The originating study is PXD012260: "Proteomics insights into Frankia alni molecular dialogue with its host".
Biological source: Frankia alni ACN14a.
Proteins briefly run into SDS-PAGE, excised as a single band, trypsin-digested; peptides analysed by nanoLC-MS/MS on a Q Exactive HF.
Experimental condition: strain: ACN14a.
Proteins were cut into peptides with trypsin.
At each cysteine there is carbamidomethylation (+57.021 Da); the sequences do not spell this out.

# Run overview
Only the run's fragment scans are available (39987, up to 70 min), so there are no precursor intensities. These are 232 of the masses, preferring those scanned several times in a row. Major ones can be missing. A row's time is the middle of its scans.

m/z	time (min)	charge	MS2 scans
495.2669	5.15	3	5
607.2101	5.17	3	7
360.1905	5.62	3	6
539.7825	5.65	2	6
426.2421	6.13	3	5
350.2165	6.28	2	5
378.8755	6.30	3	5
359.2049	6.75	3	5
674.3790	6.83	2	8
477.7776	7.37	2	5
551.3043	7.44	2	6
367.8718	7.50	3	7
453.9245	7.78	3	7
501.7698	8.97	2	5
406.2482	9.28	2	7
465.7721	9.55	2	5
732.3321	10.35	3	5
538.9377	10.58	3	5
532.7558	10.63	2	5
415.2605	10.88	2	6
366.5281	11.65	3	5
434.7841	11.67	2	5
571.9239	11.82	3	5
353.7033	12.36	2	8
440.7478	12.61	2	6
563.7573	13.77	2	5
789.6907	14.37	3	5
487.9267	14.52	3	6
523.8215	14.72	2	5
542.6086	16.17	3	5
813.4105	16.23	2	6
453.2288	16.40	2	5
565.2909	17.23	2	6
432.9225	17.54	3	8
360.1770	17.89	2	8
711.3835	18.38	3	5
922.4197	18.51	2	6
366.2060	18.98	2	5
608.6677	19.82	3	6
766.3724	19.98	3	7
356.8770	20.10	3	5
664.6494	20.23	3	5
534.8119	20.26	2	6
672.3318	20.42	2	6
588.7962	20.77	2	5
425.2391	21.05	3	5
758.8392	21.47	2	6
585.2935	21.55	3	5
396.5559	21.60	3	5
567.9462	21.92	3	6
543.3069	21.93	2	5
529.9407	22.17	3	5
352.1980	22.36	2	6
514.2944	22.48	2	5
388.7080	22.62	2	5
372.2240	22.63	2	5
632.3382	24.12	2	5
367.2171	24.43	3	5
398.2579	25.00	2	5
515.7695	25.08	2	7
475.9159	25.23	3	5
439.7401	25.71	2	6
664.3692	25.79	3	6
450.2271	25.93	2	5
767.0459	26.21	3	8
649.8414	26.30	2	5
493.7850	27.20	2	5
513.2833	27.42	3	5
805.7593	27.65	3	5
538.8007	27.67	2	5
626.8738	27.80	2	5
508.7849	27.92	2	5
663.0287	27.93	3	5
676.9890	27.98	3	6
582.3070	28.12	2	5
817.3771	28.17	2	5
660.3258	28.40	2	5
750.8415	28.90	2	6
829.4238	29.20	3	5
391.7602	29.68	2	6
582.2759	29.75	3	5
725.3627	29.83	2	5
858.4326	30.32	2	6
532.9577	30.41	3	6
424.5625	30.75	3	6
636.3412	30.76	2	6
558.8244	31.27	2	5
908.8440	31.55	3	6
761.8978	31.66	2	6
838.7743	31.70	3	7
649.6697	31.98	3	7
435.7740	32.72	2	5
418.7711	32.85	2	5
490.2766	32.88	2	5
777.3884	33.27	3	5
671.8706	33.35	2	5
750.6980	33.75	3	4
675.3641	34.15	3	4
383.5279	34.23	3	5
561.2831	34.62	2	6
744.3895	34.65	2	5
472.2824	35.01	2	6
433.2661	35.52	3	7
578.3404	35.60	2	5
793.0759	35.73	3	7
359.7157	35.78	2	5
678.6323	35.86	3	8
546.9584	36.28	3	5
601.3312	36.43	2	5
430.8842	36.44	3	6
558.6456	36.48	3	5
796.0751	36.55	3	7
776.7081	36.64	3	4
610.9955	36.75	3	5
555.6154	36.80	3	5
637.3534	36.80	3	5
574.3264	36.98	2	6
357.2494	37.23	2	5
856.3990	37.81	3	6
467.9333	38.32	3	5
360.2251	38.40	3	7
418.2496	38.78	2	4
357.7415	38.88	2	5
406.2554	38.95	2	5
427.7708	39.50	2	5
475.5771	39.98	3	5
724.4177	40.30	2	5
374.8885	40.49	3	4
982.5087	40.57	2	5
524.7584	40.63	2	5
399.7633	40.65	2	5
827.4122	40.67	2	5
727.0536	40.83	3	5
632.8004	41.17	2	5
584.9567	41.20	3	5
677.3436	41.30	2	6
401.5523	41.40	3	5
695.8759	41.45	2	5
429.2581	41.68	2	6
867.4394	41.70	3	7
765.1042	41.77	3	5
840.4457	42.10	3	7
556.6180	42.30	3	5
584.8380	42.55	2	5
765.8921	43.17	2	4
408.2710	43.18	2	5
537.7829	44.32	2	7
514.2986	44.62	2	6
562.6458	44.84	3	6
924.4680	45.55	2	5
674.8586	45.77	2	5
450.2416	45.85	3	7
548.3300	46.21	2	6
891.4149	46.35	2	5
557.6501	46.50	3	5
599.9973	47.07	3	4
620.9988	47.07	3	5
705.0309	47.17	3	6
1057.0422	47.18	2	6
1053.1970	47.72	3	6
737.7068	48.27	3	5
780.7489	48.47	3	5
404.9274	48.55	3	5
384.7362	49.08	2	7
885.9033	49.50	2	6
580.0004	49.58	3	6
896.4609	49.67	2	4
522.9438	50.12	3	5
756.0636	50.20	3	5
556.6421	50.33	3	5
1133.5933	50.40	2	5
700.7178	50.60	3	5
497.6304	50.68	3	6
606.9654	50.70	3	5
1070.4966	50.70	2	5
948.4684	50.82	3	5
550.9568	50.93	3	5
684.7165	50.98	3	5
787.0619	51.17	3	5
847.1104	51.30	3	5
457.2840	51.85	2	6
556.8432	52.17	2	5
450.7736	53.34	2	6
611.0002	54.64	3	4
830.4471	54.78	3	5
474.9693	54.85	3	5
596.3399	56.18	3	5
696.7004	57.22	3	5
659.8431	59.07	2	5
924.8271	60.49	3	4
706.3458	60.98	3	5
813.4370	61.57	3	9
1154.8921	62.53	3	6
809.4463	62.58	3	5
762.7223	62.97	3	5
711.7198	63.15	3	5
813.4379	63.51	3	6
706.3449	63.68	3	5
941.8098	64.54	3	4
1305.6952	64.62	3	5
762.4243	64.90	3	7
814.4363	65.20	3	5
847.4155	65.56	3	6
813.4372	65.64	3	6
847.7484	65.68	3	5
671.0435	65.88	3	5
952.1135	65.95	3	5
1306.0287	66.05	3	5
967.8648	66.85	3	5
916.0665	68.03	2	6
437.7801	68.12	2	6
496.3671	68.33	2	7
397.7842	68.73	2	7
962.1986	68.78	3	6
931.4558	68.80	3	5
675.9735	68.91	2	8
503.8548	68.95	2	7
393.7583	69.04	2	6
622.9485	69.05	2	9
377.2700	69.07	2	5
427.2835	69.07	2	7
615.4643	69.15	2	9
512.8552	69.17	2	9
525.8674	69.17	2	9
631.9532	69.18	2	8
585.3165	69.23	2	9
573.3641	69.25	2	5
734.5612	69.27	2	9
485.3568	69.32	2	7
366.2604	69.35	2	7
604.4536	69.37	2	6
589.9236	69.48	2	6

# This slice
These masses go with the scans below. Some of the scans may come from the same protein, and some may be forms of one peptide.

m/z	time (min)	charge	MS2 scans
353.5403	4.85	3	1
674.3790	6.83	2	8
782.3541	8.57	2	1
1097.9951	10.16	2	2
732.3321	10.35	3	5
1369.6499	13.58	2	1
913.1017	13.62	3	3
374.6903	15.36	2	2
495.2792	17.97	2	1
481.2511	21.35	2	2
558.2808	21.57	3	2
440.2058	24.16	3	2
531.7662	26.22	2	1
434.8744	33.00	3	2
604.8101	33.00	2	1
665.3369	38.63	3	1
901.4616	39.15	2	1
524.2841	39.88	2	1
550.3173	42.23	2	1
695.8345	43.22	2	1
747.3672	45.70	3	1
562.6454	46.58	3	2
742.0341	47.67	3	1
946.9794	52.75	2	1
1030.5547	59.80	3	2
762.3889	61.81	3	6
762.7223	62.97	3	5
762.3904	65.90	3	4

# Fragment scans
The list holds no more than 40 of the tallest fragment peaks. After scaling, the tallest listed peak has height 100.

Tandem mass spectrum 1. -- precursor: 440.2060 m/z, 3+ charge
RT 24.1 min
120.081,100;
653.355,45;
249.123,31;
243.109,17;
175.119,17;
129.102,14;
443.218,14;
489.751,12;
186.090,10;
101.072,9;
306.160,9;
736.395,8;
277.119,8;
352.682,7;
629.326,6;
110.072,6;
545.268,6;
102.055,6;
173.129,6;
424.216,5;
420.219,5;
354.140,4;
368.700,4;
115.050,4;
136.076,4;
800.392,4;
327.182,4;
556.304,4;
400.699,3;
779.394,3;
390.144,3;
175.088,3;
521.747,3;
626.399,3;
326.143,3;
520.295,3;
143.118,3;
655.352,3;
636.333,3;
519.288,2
Ion assignments: 175.119 y1, 306.160 y2, 443.218 y3, 556.304 y4, 653.355 y5, 327.182 y5(2+), 800.392 y6, 400.699 y6(2+), 521.747 y9(2+), 277.119 b2, 636.333 y5-NH3, 736.395 y6-CH4SO, 368.700 y6-CH4SO(2+), 489.751 y9-CH4SO(2+), 249.123 a2, 115.050 int GG, 243.109 int GGQ, 390.144 int GGQM[Oxidation], 101.072 Q immonium, 102.055 E immonium, 110.072 H immonium, 120.081 F immonium
Suggested sequence: FEGGQM[Oxidation]PLHMR [high, 99%]
Source protein: Large ribosomal subunit protein uL15 (rplO, Q0RRQ2)

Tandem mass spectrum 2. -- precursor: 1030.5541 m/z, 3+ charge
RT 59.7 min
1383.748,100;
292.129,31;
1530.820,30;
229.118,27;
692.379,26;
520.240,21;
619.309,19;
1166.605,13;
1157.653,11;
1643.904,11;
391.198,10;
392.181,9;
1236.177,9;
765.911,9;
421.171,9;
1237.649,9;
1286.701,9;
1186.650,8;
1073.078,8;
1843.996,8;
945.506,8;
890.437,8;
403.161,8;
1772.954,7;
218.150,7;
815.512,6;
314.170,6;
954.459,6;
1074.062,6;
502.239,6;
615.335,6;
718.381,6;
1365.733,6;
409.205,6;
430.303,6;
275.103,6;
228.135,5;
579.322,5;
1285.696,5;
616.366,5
Ion assignments: 218.150 y2, 430.303 y4, 616.366 y6, 1157.653 y12, 1286.701 y13, 1383.748 y14, 692.379 y14(2+), 1530.820 y15, 765.911 y15(2+), 1643.904 y16, 1772.954 y17, 1843.996 y18, 1073.078 y21(2+), 1186.650 y23(2+), 1236.177 y24(2+), 1285.696 y25(2+), 229.118 b2, 392.181 b3, 520.240 b4, 619.309 b5, 718.381 b6, 945.506 b8, 1237.649 b23(2+), 1365.733 y14-H2O, 228.135 int QV, 292.129 int YQ, 314.170 int LAE, 391.198 int YQV, 403.161 int EYQ-H2O, 421.171 int EYQ
Suggested sequence: VEYQVVNLSTLAELFPEGGEVAKADLVAK [high, 99%]
Source protein: Large ribosomal subunit protein uL15 (rplO, Q0RRQ2)

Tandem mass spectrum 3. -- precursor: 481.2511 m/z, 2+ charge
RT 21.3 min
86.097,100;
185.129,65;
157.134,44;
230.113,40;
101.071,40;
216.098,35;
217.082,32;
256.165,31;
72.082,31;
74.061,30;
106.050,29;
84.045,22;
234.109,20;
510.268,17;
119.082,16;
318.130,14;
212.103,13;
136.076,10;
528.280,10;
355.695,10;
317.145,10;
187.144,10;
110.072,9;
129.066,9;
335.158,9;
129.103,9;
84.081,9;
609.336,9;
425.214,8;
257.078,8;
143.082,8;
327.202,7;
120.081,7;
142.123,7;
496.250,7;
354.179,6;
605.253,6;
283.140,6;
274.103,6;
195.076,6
Ion assignments: 106.050 y1, 234.109 y2, 335.158 y3, 185.129 b2, 256.165 b3, 327.202 b4, 528.280 b7, 216.098 y2-H2O, 217.082 y2-NH3, 317.145 y3-H2O, 318.130 y3-NH3, 510.268 b7-H2O, 609.336 b8-H2O, 157.134 a2, 129.066 int AG, 143.082 int AA, 212.103 int TQ-H2O, 230.113 int TQ, 72.082 V immonium, 74.061 T immonium, 84.045 Q-NH3 immonium, 86.097 L/I immonium, 101.071 Q immonium
Suggested sequence: IAAAGGSVTQS [high, 99%]
Source protein: Large ribosomal subunit protein uL15 (rplO, Q0RRQ2)

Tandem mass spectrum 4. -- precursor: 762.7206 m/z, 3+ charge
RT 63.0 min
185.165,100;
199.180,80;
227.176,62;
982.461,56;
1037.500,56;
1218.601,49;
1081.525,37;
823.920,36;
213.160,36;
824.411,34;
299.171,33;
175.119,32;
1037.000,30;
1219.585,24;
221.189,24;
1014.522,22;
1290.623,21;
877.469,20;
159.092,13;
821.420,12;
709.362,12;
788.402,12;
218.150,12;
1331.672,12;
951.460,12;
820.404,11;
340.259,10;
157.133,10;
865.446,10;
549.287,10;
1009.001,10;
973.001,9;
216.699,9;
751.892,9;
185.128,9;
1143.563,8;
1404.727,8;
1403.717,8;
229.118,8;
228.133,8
Ion assignments: 175.119 y1, 709.362 y7, 982.461 y10, 1081.525 y11, 1218.601 y12, 1331.672 y13, 865.446 y17(2+), 951.460 y19(2+), 1037.500 y21(2+), 213.160 b2, 185.165 a2, 1143.563 p(2+), 157.133 int AL-CO, 185.128 int AL, 229.118 int DI
Suggested sequence: VLGN[Deamidated]GDIDVALHVSADAFSASAR [low, 45%]; or VLGNGDIDVALHVSADAFSASAR picked at isotope +1 [low, 40%]
The extra dalton could be deamidation or an isotope peak.
Source protein: Large ribosomal subunit protein uL15 (rplO, Q0RRQ2)

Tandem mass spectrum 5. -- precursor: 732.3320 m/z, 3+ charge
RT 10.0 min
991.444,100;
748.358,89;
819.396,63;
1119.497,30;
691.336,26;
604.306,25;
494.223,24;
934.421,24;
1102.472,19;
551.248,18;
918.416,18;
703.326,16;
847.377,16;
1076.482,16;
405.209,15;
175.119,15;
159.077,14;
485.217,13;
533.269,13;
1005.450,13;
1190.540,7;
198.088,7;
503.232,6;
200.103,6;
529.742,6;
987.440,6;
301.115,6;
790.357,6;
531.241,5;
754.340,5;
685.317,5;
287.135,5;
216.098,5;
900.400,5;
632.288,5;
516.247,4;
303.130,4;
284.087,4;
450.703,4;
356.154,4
Ion assignments: 175.119 y1, 405.209 y3, 533.269 y4, 604.306 y5, 691.336 y6, 748.358 y7, 819.396 y8, 934.421 y9, 991.444 y10, 1119.497 y11, 1190.540 y12, 531.241 b5, 632.288 b6, 703.326 b7, 790.357 b8, 847.377 b9, 918.416 b10, 1005.450 b11, 503.232 b11(2+), 1076.482 b12, 287.135 y2-NH3, 1102.472 y11-NH3, 551.248 y11-H2O(2+), 685.317 b7-H2O, 900.400 b10-H2O, 450.703 b10-H2O(2+), 987.440 b11-H2O, 494.223 b11-H2O(2+), 529.742 b12-H2O(2+), 159.077 int AS, 198.088 int ASG-H2O, 200.103 int AQ, 216.098 int ASG, 301.115 int QGD, 303.130 int SGAS
Suggested sequence: TDKGETASGASAQGDAGSAQTER [high, 99%]
Source protein: Large ribosomal subunit protein uL15 (rplO, Q0RRQ2)

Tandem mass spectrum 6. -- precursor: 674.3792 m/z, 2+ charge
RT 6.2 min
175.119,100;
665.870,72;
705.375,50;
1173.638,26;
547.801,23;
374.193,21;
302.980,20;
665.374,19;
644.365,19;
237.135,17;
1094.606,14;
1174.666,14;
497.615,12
Ion assignments: 175.119 y1, 705.375 y7, 237.135 b2, 374.193 b3, 1173.638 b11, 1094.606 y10-NH3, 547.801 y10-NH3(2+), 665.374 p-H2O(2+), 665.870 p-NH3(2+)
Suggested sequence: VHHLRPAPGAHR [fairly high, 90%]
Source protein: Large ribosomal subunit protein uL15 (rplO, Q0RRQ2)

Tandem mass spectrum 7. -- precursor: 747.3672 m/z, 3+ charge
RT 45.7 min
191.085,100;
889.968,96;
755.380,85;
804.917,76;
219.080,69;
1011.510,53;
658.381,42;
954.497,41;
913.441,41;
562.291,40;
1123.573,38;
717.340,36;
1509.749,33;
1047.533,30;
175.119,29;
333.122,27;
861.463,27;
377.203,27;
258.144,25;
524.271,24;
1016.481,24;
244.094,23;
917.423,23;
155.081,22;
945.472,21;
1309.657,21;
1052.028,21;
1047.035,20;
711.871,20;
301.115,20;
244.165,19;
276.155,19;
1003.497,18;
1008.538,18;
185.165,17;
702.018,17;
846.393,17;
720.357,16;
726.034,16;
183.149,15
Ion assignments: 276.155 y2, 377.203 y3, 524.271 y4, 1008.538 y8, 1123.573 y9, 562.291 y9(2+), 711.871 y12(2+), 1509.749 y13, 755.380 y13(2+), 804.917 y14(2+), 861.463 y15(2+), 889.968 y16(2+), 954.497 y17(2+), 1011.510 y18(2+), 1047.035 y19(2+), 219.080 b2, 333.122 b3, 258.144 y2-H2O, 155.081 b2-CH4SO, 913.441 b9-H2O, 191.085 a2, 726.034 p-CH4SO(3+), 244.094 int NE, 301.115 int NEG, 1047.533 y19(2+) isotope
Suggested sequence: M[Oxidation]ANEGLVSLADDRTVQFTEK [high, 99%]
Source protein: Iron-dependent repressor (dtxR, Q0RS91)

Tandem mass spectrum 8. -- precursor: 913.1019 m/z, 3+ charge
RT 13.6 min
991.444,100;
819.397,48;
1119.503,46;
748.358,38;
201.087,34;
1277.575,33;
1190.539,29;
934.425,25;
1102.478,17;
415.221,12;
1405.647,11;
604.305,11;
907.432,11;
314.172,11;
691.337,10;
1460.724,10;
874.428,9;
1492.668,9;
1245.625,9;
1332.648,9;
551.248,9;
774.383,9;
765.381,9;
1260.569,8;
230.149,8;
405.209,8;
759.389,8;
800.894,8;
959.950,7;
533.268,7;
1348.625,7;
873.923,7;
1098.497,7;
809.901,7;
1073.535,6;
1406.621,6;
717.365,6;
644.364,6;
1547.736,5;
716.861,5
Compared with scan 5, the neutral mass is about 542.31 Da heavier. Shared peaks include that scan's y5, y6, y7, y8, y9, y10, y11 and y12. Shifted by that mass, divided by the ion's charge: that scan's b7 to 1245.625 (b12 here), b10 to 1460.724 (b15 here), b11(2+) to 774.383 (b16(2+) here).
Ion assignments: 405.209 y3, 533.268 y4, 604.305 y5, 691.337 y6, 748.358 y7, 819.397 y8, 934.425 y9, 991.444 y10, 1119.503 y11, 1190.539 y12, 1277.575 y13, 1492.668 y16, 201.087 b2, 314.172 b3, 415.221 b4, 644.364 b6, 759.389 b7, 1245.625 b12, 1460.724 b15, 774.383 b16(2+), 809.901 b17(2+), 873.923 b18(2+), 959.950 b20(2+), 1102.478 y11-NH3, 551.248 y11-H2O(2+), 765.381 b16-H2O(2+), 800.894 b17-H2O(2+), 907.432 p-NH3(3+), 230.149 int TK, 874.428 b18(2+) isotope
Suggested sequence: AELTKTDKGETASGASAQGDAGSAQTER [high, 99%]
Source protein: Large ribosomal subunit protein uL15 (rplO, Q0RRQ2)

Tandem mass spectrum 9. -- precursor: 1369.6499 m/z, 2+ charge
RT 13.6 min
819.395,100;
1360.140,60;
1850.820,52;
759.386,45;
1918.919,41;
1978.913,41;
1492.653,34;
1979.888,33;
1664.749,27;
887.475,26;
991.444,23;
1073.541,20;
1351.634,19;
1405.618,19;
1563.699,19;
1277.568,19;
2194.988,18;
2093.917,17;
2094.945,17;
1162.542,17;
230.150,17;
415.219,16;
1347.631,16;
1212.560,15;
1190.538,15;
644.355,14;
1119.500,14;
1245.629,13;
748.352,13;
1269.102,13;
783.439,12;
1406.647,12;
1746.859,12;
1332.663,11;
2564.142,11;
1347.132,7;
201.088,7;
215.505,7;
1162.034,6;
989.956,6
Ion assignments: 748.352 y7, 819.395 y8, 991.444 y10, 1119.500 y11, 1190.538 y12, 1277.568 y13, 1405.618 y15, 1492.653 y16, 1563.699 y17, 1664.749 y18, 1850.820 y20, 1978.913 y21, 989.956 y21(2+), 2093.917 y22, 2194.988 y23, 1162.034 y24(2+), 1212.560 y25(2+), 1269.102 y26(2+), 201.088 b2, 415.219 b4, 644.355 b6, 759.386 b7, 887.475 b8, 1073.541 b10, 1245.629 b12, 1332.663 b13, 1746.859 b18, 1918.919 b20, 1360.140 p-H2O(2+), 230.150 int TK, 1162.542 y24(2+) isotope
Suggested sequence: AELTKTDKGETASGASAQGDAGSAQTER picked at isotope +1 [high, 99%]
Source protein: Large ribosomal subunit protein uL15 (rplO, Q0RRQ2)

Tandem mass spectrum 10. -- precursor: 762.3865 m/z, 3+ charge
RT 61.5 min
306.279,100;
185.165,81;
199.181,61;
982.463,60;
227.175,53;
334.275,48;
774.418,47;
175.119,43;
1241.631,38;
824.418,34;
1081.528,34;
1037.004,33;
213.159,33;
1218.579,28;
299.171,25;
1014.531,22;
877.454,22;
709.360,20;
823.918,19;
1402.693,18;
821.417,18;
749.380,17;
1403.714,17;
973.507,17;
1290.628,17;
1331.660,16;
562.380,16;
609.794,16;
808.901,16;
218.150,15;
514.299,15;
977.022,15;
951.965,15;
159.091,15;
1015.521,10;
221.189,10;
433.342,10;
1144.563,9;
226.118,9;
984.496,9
Ion assignments: 175.119 y1, 709.360 y7, 982.463 y10, 1081.528 y11, 1218.579 y12, 609.794 y12(2+), 1331.660 y13, 1402.693 y14, 808.901 y16(2+), 1037.004 y21(2+), 213.159 b2, 824.418 b17(2+), 185.165 a2
Suggested sequence: VLGNGDIDVALHVSADAFSASAR [fairly high, 90%]
Source protein: Large ribosomal subunit protein uL15 (rplO, Q0RRQ2)

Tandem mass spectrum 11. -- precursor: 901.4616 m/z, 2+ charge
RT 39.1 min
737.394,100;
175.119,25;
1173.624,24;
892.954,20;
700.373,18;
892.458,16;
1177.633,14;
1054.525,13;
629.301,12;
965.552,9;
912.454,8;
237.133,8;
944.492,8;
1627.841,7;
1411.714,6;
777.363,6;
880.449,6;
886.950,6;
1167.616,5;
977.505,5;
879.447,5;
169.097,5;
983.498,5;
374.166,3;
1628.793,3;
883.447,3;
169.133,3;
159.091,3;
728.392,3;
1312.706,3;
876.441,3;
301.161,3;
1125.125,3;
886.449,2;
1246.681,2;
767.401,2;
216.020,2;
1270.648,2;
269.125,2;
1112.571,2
Ion assignments: 175.119 y1, 977.505 y8, 1173.624 y10, 737.394 y13(2+), 629.301 b7, 1112.571 b12, 374.166 y3-NH3, 1312.706 y11-NH3, 700.373 y12-NH3(2+), 728.392 y13-H2O(2+), 892.458 p-H2O(2+), 892.954 p-NH3(2+), 301.161 int GSR, 159.091 W immonium
Suggested sequence: AAADGSRPVTVSWISER [fairly high, 90%]
Source protein: Iron-dependent repressor (dtxR, Q0RS91)

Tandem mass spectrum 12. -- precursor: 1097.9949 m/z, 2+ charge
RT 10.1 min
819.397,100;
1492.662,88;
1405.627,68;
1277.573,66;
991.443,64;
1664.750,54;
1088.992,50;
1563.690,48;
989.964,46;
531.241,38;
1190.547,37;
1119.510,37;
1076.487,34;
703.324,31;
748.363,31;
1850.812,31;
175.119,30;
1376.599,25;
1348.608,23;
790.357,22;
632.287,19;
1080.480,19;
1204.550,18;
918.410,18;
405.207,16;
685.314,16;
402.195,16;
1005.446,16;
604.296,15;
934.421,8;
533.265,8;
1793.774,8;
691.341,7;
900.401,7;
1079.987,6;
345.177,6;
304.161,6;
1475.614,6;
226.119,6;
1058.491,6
Same neutral mass as scan 5, at another charge and at about the same time. Recurring here: scan 5's y5, y6, y7, y8, y9, y10, y11 and y12.
Ion assignments: 175.119 y1, 304.161 y2, 405.207 y3, 533.265 y4, 604.296 y5, 691.341 y6, 748.363 y7, 819.397 y8, 934.421 y9, 991.443 y10, 1119.510 y11, 1190.547 y12, 1277.573 y13, 1348.608 y14, 1405.627 y15, 1492.662 y16, 1563.690 y17, 1664.750 y18, 1793.774 y19, 1850.812 y20, 989.964 y21(2+), 345.177 b3, 402.195 b4, 531.241 b5, 632.287 b6, 703.324 b7, 790.357 b8, 918.410 b10, 1005.446 b11, 1076.487 b12, 1204.550 b13, 1376.599 b15, 685.314 b7-H2O, 900.401 b10-H2O, 1088.992 p-H2O(2+)
Suggested sequence: TDKGETASGASAQGDAGSAQTER [high, 99%]
Source protein: Large ribosomal subunit protein uL15 (rplO, Q0RRQ2)

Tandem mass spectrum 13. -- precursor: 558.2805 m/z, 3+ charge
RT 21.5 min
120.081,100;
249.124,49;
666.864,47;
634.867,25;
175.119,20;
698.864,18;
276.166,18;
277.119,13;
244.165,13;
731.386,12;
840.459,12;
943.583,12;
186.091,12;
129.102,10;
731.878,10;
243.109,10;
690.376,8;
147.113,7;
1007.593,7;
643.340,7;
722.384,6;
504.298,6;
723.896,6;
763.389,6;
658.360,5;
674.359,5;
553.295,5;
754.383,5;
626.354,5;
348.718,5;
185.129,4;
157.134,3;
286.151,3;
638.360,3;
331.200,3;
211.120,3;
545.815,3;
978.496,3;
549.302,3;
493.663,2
Relative to scan 1, this peptide measures about 354.22 Da heavier. Shared peaks include scan 1's b2. Shifted by that mass, divided by the ion's charge: that scan's y5 to 1007.593 (y8 here), y5(2+) to 504.298 (y8(2+) here), y9(2+) to 698.864 (y12(2+) here).
Ion assignments: 147.113 y1, 244.165 y2, 1007.593 y8, 504.298 y8(2+), 698.864 y12(2+), 763.389 y13(2+), 277.119 b2, 129.102 y1-H2O, 943.583 y8-CH4SO, 666.864 y12-CH4SO(2+), 731.386 y13-CH4SO(2+), 754.383 y13-H2O(2+), 249.124 a2, 243.109 int GGQ, 120.081 F immonium
Suggested sequence: FEGGQM[Oxidation]PLHM[Oxidation]RLPK [fairly high, 90%]
Source protein: Large ribosomal subunit protein uL15 (rplO, Q0RRQ2)

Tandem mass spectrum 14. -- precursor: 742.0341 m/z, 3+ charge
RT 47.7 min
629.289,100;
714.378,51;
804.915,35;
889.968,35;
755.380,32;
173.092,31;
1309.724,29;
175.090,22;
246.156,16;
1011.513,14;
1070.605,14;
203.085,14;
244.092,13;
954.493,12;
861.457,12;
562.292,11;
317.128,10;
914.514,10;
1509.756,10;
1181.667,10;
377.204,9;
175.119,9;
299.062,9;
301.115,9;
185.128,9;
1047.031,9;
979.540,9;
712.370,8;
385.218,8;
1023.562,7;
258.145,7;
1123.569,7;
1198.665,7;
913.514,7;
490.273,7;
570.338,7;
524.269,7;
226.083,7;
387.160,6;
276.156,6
Compared with scan 7, the neutral mass is about 16.00 Da lighter. Recurring here: that scan's y13, y13(2+), y14(2+), y15(2+), y16(2+), y17(2+), y18(2+) and y19(2+). Moved by the same mass: that scan's b2 to 203.085, b3 to 317.128.
Ion assignments: 276.156 y2, 377.204 y3, 524.269 y4, 1123.569 y9, 562.292 y9(2+), 1509.756 y13, 755.380 y13(2+), 804.915 y14(2+), 861.457 y15(2+), 889.968 y16(2+), 954.493 y17(2+), 1011.513 y18(2+), 1047.031 y19(2+), 203.085 b2, 317.128 b3, 258.145 y2-H2O, 175.090 a2, 301.115 int NEG, 387.160 int DDR
Suggested sequence: MANEGLVSLADDRTVQFTEK [high, 99%]
Source protein: Iron-dependent repressor (dtxR, Q0RS91)

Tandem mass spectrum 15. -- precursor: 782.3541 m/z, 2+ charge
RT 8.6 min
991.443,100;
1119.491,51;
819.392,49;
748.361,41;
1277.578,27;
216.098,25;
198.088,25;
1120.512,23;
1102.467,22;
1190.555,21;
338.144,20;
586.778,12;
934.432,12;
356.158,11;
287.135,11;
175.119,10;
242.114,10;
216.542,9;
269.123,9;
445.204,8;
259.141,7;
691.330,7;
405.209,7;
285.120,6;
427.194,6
Relative to scan 5, this peptide measures about 631.28 Da lighter. The peaks in common include that scan's y3, y6, y7, y8, y9, y10, y11 and y12. Shifted by that mass: that scan's b9 to 216.098 (b3 here), b10 to 287.135 (b4 here), b12 to 445.204 (b6 here).
Ion assignments: 175.119 y1, 405.209 y3, 691.330 y6, 748.361 y7, 819.392 y8, 934.432 y9, 991.443 y10, 1119.491 y11, 1190.555 y12, 1277.578 y13, 216.098 b3, 287.135 b4, 445.204 b6, 1102.467 y11-NH3, 198.088 b3-H2O, 269.123 b4-H2O, 356.158 b5-H2O, 427.194 b6-H2O, 259.141 a4
Suggested sequence: ASGASAQGDAGSAQTER [high, 99%]
Source protein: Large ribosomal subunit protein uL15 (rplO, Q0RRQ2)

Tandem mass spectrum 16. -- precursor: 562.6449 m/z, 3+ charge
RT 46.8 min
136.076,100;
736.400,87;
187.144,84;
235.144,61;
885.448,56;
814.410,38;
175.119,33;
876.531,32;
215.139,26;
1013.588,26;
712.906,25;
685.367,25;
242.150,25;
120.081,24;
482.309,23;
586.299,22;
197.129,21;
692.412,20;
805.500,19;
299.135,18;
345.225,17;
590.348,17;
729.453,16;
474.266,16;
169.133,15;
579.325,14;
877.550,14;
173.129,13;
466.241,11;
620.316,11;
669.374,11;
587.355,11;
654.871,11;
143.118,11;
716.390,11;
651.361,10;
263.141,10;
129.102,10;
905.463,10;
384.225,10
Ion assignments: 175.119 y1, 482.309 y4, 590.348 y10(2+), 654.871 y11(2+), 736.400 y12(2+), 215.139 b2, 197.129 b2-H2O, 187.144 a2, 136.076 Y immonium
Suggested sequence: TLYELREEGIPPLR [fairly high, 90%]
Source protein: Iron-dependent repressor (dtxR, Q0RS91)

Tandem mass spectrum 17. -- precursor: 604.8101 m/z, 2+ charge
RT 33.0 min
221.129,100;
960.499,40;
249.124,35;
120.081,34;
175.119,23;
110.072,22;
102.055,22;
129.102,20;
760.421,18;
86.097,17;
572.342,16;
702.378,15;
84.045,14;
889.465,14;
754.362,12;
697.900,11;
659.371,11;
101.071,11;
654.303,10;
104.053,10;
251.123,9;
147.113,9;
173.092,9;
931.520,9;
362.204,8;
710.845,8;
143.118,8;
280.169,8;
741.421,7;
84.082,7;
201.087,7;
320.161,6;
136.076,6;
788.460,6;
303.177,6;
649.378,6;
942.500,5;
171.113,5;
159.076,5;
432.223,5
Ion assignments: 147.113 y1, 362.204 y4, 572.342 y6, 659.371 y7, 760.421 y8, 889.465 y9, 960.499 y10, 249.124 b2, 320.161 b3, 129.102 y1-H2O, 221.129 a2, 173.092 int AE-CO, 201.087 int AE, 84.045 E-H2O immonium, 84.082 K-NH3 immonium, 86.097 L/I immonium, 102.055 E immonium, 120.081 F immonium
Suggested sequence: TFAETSPLSGAK [high, 99%]
Source protein: non-specific serine/threonine protein kinase (FRAAL0753, Q0RSN5)

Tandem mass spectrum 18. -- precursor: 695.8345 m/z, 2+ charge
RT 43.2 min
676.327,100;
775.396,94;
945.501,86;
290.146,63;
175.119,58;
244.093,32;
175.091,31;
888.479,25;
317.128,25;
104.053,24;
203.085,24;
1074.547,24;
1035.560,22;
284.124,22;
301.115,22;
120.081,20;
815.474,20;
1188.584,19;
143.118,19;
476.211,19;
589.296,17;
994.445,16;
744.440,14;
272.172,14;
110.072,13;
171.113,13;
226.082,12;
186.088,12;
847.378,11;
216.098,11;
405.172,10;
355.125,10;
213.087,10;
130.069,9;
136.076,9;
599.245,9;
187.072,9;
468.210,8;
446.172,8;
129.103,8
Relative to scan 14, this peptide measures about 833.43 Da lighter. Recurring here: scan 14's b2 and b3. Moved by the same mass: that scan's y9 to 290.146 (y2 here), y13 to 676.327 (y6 here).
Ion assignments: 175.119 y1, 290.146 y2, 405.172 y3, 476.211 y4, 589.296 y5, 676.327 y6, 775.396 y7, 888.479 y8, 945.501 y9, 1074.547 y10, 1188.584 y11, 203.085 b2, 317.128 b3, 446.172 b4, 599.245 b6-NH3, 175.091 a2, 143.118 int GL-CO, 171.113 int GL, 186.088 int AN, 187.072 int EG, 216.098 int NE-CO, 226.082 int NE-H2O, 244.093 int NE, 301.115 int NEG, 104.053 M immonium
Suggested sequence: MANEGLVSLADDR [high, 99%]
Source protein: Iron-dependent repressor (dtxR, Q0RS91)

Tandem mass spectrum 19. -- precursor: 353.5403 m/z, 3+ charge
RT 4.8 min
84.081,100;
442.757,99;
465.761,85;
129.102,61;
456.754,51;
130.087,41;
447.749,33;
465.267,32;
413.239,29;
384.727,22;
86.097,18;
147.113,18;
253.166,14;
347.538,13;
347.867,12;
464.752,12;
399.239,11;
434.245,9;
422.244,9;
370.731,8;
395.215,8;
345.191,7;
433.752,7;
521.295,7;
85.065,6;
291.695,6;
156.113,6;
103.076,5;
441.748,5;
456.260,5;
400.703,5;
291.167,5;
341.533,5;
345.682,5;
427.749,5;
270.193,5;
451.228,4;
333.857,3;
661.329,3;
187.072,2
Ion assignments: 147.113 y1, 291.167 y3, 345.682 y7(2+), 395.215 y8(2+), 270.193 b2, 291.695 b5(2+), 384.727 b7(2+), 413.239 b8(2+), 456.754 b9(2+), 129.102 y1-H2O, 130.087 y1-NH3, 464.752 y9-NH3(2+), 253.166 b2-NH3, 447.749 b9-H2O(2+), 347.538 p-H2O(3+), 347.867 p-NH3(3+), 84.081 K-NH3 immonium, 86.097 L/I immonium
Suggested sequence: IRVGRGEGSK [high, 99%]
Source protein: Large ribosomal subunit protein uL15 (rplO, Q0RRQ2)

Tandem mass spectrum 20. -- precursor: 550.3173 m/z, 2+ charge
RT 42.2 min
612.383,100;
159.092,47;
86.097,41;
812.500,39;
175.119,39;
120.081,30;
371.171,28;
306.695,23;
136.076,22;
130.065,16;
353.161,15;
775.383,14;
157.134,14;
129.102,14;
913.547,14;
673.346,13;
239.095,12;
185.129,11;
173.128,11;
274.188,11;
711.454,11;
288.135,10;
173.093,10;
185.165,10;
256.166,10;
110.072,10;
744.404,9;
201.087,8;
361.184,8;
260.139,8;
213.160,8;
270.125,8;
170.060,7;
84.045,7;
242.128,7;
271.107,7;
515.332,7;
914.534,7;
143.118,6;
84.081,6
Ion assignments: 175.119 y1, 274.188 y2, 515.332 y5, 612.383 y6, 306.695 y6(2+), 711.454 y7, 812.500 y8, 913.547 y9, 288.135 b2, 270.125 b2-H2O, 371.171 b3-H2O, 260.139 a2, 361.184 a3, 157.134 int AI-CO, 185.129 int AI, 185.165 int IV-CO, 213.160 int IV, 86.097 L/I immonium, 159.092 W immonium
Suggested sequence: WTTVPGAIVR [high, 99%]
Source protein: non-specific serine/threonine protein kinase (FRAAL0753, Q0RSN5)

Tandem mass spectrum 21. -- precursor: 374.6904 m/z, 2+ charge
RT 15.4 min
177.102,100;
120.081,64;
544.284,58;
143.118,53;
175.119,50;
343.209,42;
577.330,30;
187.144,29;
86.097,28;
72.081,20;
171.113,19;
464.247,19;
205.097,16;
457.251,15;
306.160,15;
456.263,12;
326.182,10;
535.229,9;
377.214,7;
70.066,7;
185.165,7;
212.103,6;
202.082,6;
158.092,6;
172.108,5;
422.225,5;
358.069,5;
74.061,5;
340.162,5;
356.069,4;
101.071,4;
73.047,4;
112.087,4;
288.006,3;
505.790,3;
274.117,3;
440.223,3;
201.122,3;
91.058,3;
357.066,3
Ion assignments: 175.119 y1, 343.209 y3, 457.251 y4, 544.284 y5, 205.097 b2, 158.092 y1-NH3, 326.182 y3-NH3, 440.223 y4-NH3, 274.117 b3-H2O, 177.102 a2, 202.082 int SN, 212.103 int NP, 70.066 P immonium, 112.087 R-NH3 immonium, 120.081 F immonium
Suggested sequence: GFSNPAR [high, 99%]
Source protein: Large ribosomal subunit protein uL15 (rplO, Q0RRQ2)

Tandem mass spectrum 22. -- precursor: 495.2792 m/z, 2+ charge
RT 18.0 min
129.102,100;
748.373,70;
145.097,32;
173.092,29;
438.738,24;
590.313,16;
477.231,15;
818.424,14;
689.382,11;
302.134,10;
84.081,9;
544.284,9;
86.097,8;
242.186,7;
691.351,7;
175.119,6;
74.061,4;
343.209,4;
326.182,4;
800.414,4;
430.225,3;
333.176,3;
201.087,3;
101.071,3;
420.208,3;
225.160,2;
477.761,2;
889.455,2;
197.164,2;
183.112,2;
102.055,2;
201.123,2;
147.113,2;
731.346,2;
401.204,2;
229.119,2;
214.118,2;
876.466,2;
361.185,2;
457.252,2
Compared with scan 21, the neutral mass is about 241.18 Da heavier. The peaks in common include scan 21's y1, y3, y4 and y5.
Ion assignments: 175.119 y1, 343.209 y3, 457.252 y4, 544.284 y5, 691.351 y6, 748.373 y7, 876.466 y8, 438.738 y8(2+), 242.186 b2, 326.182 y3-NH3, 731.346 y7-NH3, 430.225 y8-NH3(2+), 225.160 b2-NH3, 84.081 K-NH3 immonium, 86.097 L/I immonium
Suggested sequence: LKGFSNPAR [high, 99%]
Source protein: Large ribosomal subunit protein uL15 (rplO, Q0RRQ2)
Likely interfering peptide: TAEVLGSGEK/2 at m/z 495.76, with 147.113 y1, 173.092 b2, 302.134 b3, 333.176 y3, 401.204 b4, 420.208 y4, 477.231 y5, 590.313 y6, 689.382 y7, 818.424 y8, 889.455 y9

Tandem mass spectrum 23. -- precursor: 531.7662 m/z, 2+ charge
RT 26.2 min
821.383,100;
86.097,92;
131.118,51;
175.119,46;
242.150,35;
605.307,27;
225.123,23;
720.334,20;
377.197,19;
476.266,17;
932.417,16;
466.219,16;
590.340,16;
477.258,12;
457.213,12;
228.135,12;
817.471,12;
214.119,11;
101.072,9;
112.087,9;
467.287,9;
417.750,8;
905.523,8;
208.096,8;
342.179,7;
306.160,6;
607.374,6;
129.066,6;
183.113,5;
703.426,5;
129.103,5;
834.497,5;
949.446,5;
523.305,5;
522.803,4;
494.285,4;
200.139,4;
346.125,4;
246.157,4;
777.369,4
Ion assignments: 175.119 y1, 306.160 y2, 377.197 y3, 476.266 y4, 605.307 y5, 720.334 y6, 821.383 y7, 949.446 y8, 242.150 b2, 932.417 y8-NH3, 466.219 y8-H2O(2+), 225.123 b2-NH3, 346.125 int TDE, 86.097 L/I immonium, 101.072 Q immonium, 112.087 R-NH3 immonium
Suggested sequence: LQTDEVAMR [high, 99%]
Source protein: Iron-dependent repressor (dtxR, Q0RS91)
Likely interfering peptide: GAVNIIYRR/2 at m/z 531.31, with 129.066 b2, 228.135 b3, 342.179 b4, 494.285 y3, 834.497 y6

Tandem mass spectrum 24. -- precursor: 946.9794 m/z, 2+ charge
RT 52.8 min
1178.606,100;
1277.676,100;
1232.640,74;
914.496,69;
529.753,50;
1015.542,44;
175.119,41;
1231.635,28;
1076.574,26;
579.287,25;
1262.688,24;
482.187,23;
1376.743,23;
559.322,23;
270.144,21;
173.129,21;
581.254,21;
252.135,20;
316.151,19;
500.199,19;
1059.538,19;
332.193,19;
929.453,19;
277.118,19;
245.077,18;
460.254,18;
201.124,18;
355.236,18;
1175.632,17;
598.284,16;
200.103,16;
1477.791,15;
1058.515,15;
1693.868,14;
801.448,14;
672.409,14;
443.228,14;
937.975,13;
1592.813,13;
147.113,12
Ion assignments: 175.119 y1, 914.496 y8, 1015.542 y9, 1178.606 y10, 1277.676 y11, 1376.743 y12, 1477.791 y13, 1592.813 y14, 1693.868 y15, 200.103 b2, 500.199 b5-NH3, 598.284 b6-H2O, 1058.515 b10-H2O, 937.975 p-H2O(2+), 173.129 int TV-CO, 201.124 int TV, 245.077 int ED, 316.151 int DTV
Suggested sequence: QATDTVVYTPITIAEDR [high, 99%]
Source protein: non-specific serine/threonine protein kinase (FRAAL0753, Q0RSN5)

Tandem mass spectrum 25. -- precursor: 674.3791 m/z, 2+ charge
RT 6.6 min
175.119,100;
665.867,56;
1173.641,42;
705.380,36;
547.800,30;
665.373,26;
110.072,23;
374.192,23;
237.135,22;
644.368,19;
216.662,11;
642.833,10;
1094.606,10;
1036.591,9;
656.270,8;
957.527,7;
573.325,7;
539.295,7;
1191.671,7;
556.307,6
Same precursor as scan 6 and at about the same time. Recurring here: that scan's b2, b3, b11, y1 and y7.
Ion assignments: 175.119 y1, 705.380 y7, 237.135 b2, 374.192 b3, 1036.591 b10, 1173.641 b11, 957.527 y9-NH3, 1094.606 y10-NH3, 547.800 y10-NH3(2+), 665.373 p-H2O(2+), 665.867 p-NH3(2+), 110.072 H immonium
Suggested sequence: VHHLRPAPGAHR [fairly high, 90%]
Source protein: Large ribosomal subunit protein uL15 (rplO, Q0RRQ2)

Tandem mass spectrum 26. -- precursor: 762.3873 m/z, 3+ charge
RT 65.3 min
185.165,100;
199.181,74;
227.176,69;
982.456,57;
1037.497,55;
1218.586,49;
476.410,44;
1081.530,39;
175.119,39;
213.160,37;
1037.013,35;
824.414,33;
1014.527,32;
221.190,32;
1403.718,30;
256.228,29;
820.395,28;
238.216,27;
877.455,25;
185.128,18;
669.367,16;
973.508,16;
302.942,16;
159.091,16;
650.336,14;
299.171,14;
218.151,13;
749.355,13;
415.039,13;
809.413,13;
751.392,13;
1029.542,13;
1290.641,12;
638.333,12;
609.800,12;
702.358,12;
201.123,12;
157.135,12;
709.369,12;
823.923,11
The same precursor as scan 10, but 4 min later. The peaks in common include scan 10's b17(2+), y1, y7, y10, y11, y12, y12(2+) and y21(2+).
Ion assignments: 175.119 y1, 638.333 y6, 709.369 y7, 982.456 y10, 1081.530 y11, 1218.586 y12, 609.800 y12(2+), 751.392 y15(2+), 1037.013 y21(2+), 213.160 b2, 669.367 b7, 824.414 b17(2+), 185.165 a2, 157.135 int AL-CO, 185.128 int AL
Suggested sequence: VLGNGDIDVALHVSADAFSASAR [fairly high, 90%]
Source protein: Large ribosomal subunit protein uL15 (rplO, Q0RRQ2)

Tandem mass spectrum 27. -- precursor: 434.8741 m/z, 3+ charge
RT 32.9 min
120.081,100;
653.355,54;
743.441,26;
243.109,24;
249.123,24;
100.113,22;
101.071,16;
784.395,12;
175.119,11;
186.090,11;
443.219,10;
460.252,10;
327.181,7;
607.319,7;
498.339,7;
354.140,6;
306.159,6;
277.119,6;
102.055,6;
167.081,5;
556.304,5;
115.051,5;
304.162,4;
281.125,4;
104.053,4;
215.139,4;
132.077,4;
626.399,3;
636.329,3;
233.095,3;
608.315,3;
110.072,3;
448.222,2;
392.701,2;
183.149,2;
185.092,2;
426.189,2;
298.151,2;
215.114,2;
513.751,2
Relative to scan 1, the neutral mass is about 16.00 Da lighter. Recurring here: scan 1's b2, y1, y2, y3, y4, y5 and y5(2+). Shifted by that mass, divided by the ion's charge: that scan's y6 to 784.395, y6(2+) to 392.701, y9(2+) to 513.751.
Ion assignments: 175.119 y1, 306.159 y2, 443.219 y3, 556.304 y4, 653.355 y5, 327.181 y5(2+), 784.395 y6, 392.701 y6(2+), 513.751 y9(2+), 277.119 b2, 426.189 y3-NH3, 636.329 y5-NH3, 448.222 y7-NH3(2+), 249.123 a2, 115.051 int GG, 243.109 int GGQ, 101.071 Q immonium, 102.055 E immonium, 104.053 M immonium, 110.072 H immonium, 120.081 F immonium
Suggested sequence: FEGGQMPLHMR [high, 99%]
Source protein: Large ribosomal subunit protein uL15 (rplO, Q0RRQ2)

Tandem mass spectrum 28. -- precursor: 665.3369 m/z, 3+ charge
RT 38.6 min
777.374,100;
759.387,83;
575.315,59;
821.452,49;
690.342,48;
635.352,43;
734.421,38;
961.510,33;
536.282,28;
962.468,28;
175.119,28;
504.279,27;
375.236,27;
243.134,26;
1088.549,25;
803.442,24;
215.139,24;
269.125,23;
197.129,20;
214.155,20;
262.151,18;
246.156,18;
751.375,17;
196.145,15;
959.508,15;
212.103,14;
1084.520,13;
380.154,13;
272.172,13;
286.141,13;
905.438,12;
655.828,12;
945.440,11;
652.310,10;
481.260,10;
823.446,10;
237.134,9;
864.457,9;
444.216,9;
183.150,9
Ion assignments: 175.119 y1, 262.151 y2, 375.236 y3, 504.279 y4, 575.315 y5, 690.342 y6, 777.374 y7, 905.438 y8, 286.141 b3, 536.282 b5, 635.352 b6, 734.421 b7, 821.452 b8, 444.216 y8-H2O(2+), 803.442 b8-H2O, 212.103 int PN, 215.139 int EI-CO, 237.134 int HV, 243.134 int EI, 269.125 int PNG
Suggested sequence: GDLIHVVSPNGQSDAEISR [high, 99%]
Source protein: Iron-dependent repressor (dtxR, Q0RS91)

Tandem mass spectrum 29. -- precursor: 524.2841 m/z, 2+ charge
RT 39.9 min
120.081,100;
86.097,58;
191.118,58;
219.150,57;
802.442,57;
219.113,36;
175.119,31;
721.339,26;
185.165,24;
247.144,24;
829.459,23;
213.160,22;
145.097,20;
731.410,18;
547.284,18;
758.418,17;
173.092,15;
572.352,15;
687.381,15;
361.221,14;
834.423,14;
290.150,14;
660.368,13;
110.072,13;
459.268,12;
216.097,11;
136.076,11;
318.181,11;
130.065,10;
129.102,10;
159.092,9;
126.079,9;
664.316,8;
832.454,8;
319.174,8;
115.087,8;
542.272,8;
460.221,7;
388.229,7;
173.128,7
Ion assignments: 175.119 y1, 388.229 y4, 459.268 y5, 572.352 y6, 687.381 y7, 758.418 y8, 829.459 y9, 219.113 b2, 290.150 b3, 191.118 a2, 86.097 L/I immonium, 120.081 F immonium
Suggested sequence: AFAADLAAAAR [high, 99%]
Source protein: non-specific serine/threonine protein kinase (FRAAL0428, Q0RTJ5)

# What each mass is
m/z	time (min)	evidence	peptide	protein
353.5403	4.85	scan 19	IRVGRGEGSK	rplO
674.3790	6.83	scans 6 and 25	VHHLRPAPGAHR	rplO
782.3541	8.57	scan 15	ASGASAQGDAGSAQTER	rplO
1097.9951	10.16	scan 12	TDKGETASGASAQGDAGSAQTER	rplO
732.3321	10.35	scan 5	TDKGETASGASAQGDAGSAQTER	rplO
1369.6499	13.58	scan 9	AELTKTDKGETASGASAQGDAGSAQTER picked at isotope +1	rplO
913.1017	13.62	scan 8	AELTKTDKGETASGASAQGDAGSAQTER	rplO
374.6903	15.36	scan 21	GFSNPAR	rplO
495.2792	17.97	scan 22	LKGFSNPAR	rplO
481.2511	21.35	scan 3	IAAAGGSVTQS	rplO
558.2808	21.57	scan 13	FEGGQM[Oxidation]PLHM[Oxidation]RLPK	rplO
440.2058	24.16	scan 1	FEGGQM[Oxidation]PLHMR	rplO
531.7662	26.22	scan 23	LQTDEVAMR	dtxR
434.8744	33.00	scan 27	FEGGQMPLHMR	rplO
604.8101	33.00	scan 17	TFAETSPLSGAK	non-specific serine/threonine protein kinase (Q0RSN5)
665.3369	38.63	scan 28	GDLIHVVSPNGQSDAEISR	dtxR
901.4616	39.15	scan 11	AAADGSRPVTVSWISER	dtxR
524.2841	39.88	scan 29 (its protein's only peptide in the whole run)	AFAADLAAAAR	non-specific serine/threonine protein kinase (Q0RTJ5) (rests on one peptide)
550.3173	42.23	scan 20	WTTVPGAIVR	non-specific serine/threonine protein kinase (Q0RSN5)
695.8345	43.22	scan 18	MANEGLVSLADDR	dtxR
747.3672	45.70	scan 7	M[Oxidation]ANEGLVSLADDRTVQFTEK	dtxR
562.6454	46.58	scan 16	TLYELREEGIPPLR	dtxR
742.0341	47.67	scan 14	MANEGLVSLADDRTVQFTEK	dtxR
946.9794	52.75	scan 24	QATDTVVYTPITIAEDR	non-specific serine/threonine protein kinase (Q0RSN5)
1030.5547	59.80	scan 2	VEYQVVNLSTLAELFPEGGEVAKADLVAK	rplO
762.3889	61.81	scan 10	VLGNGDIDVALHVSADAFSASAR	rplO
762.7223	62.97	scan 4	VLGN[Deamidated]GDIDVALHVSADAFSASAR (uncertain)	rplO
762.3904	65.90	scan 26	VLGNGDIDVALHVSADAFSASAR	rplO

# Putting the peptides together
- Scans 1, 2, 3, 4, 5, 6, 8, 9, 10, 12, 13, 15, 19, 21, 22, 25, 26 and 27: 12 peptides of Large ribosomal subunit protein uL15 (rplO, Q0RRQ2). These scans cover residues 2-29, 35-46, 49-58, 79-130, 141-163 and 166-176 of its 176 residues.
- Scans 7, 11, 14, 16, 18, 23 and 28: 6 peptides of Iron-dependent repressor (dtxR, Q0RS91). These scans cover residues 14-27, 48-67, 157-182 and 201-219 of its 229 residues.
- Scans 17, 20 and 24: 3 peptides of non-specific serine/threonine protein kinase (FRAAL0753, Q0RSN5). These scans cover residues 572-583, 654-663 and 712-728 of its 740 residues.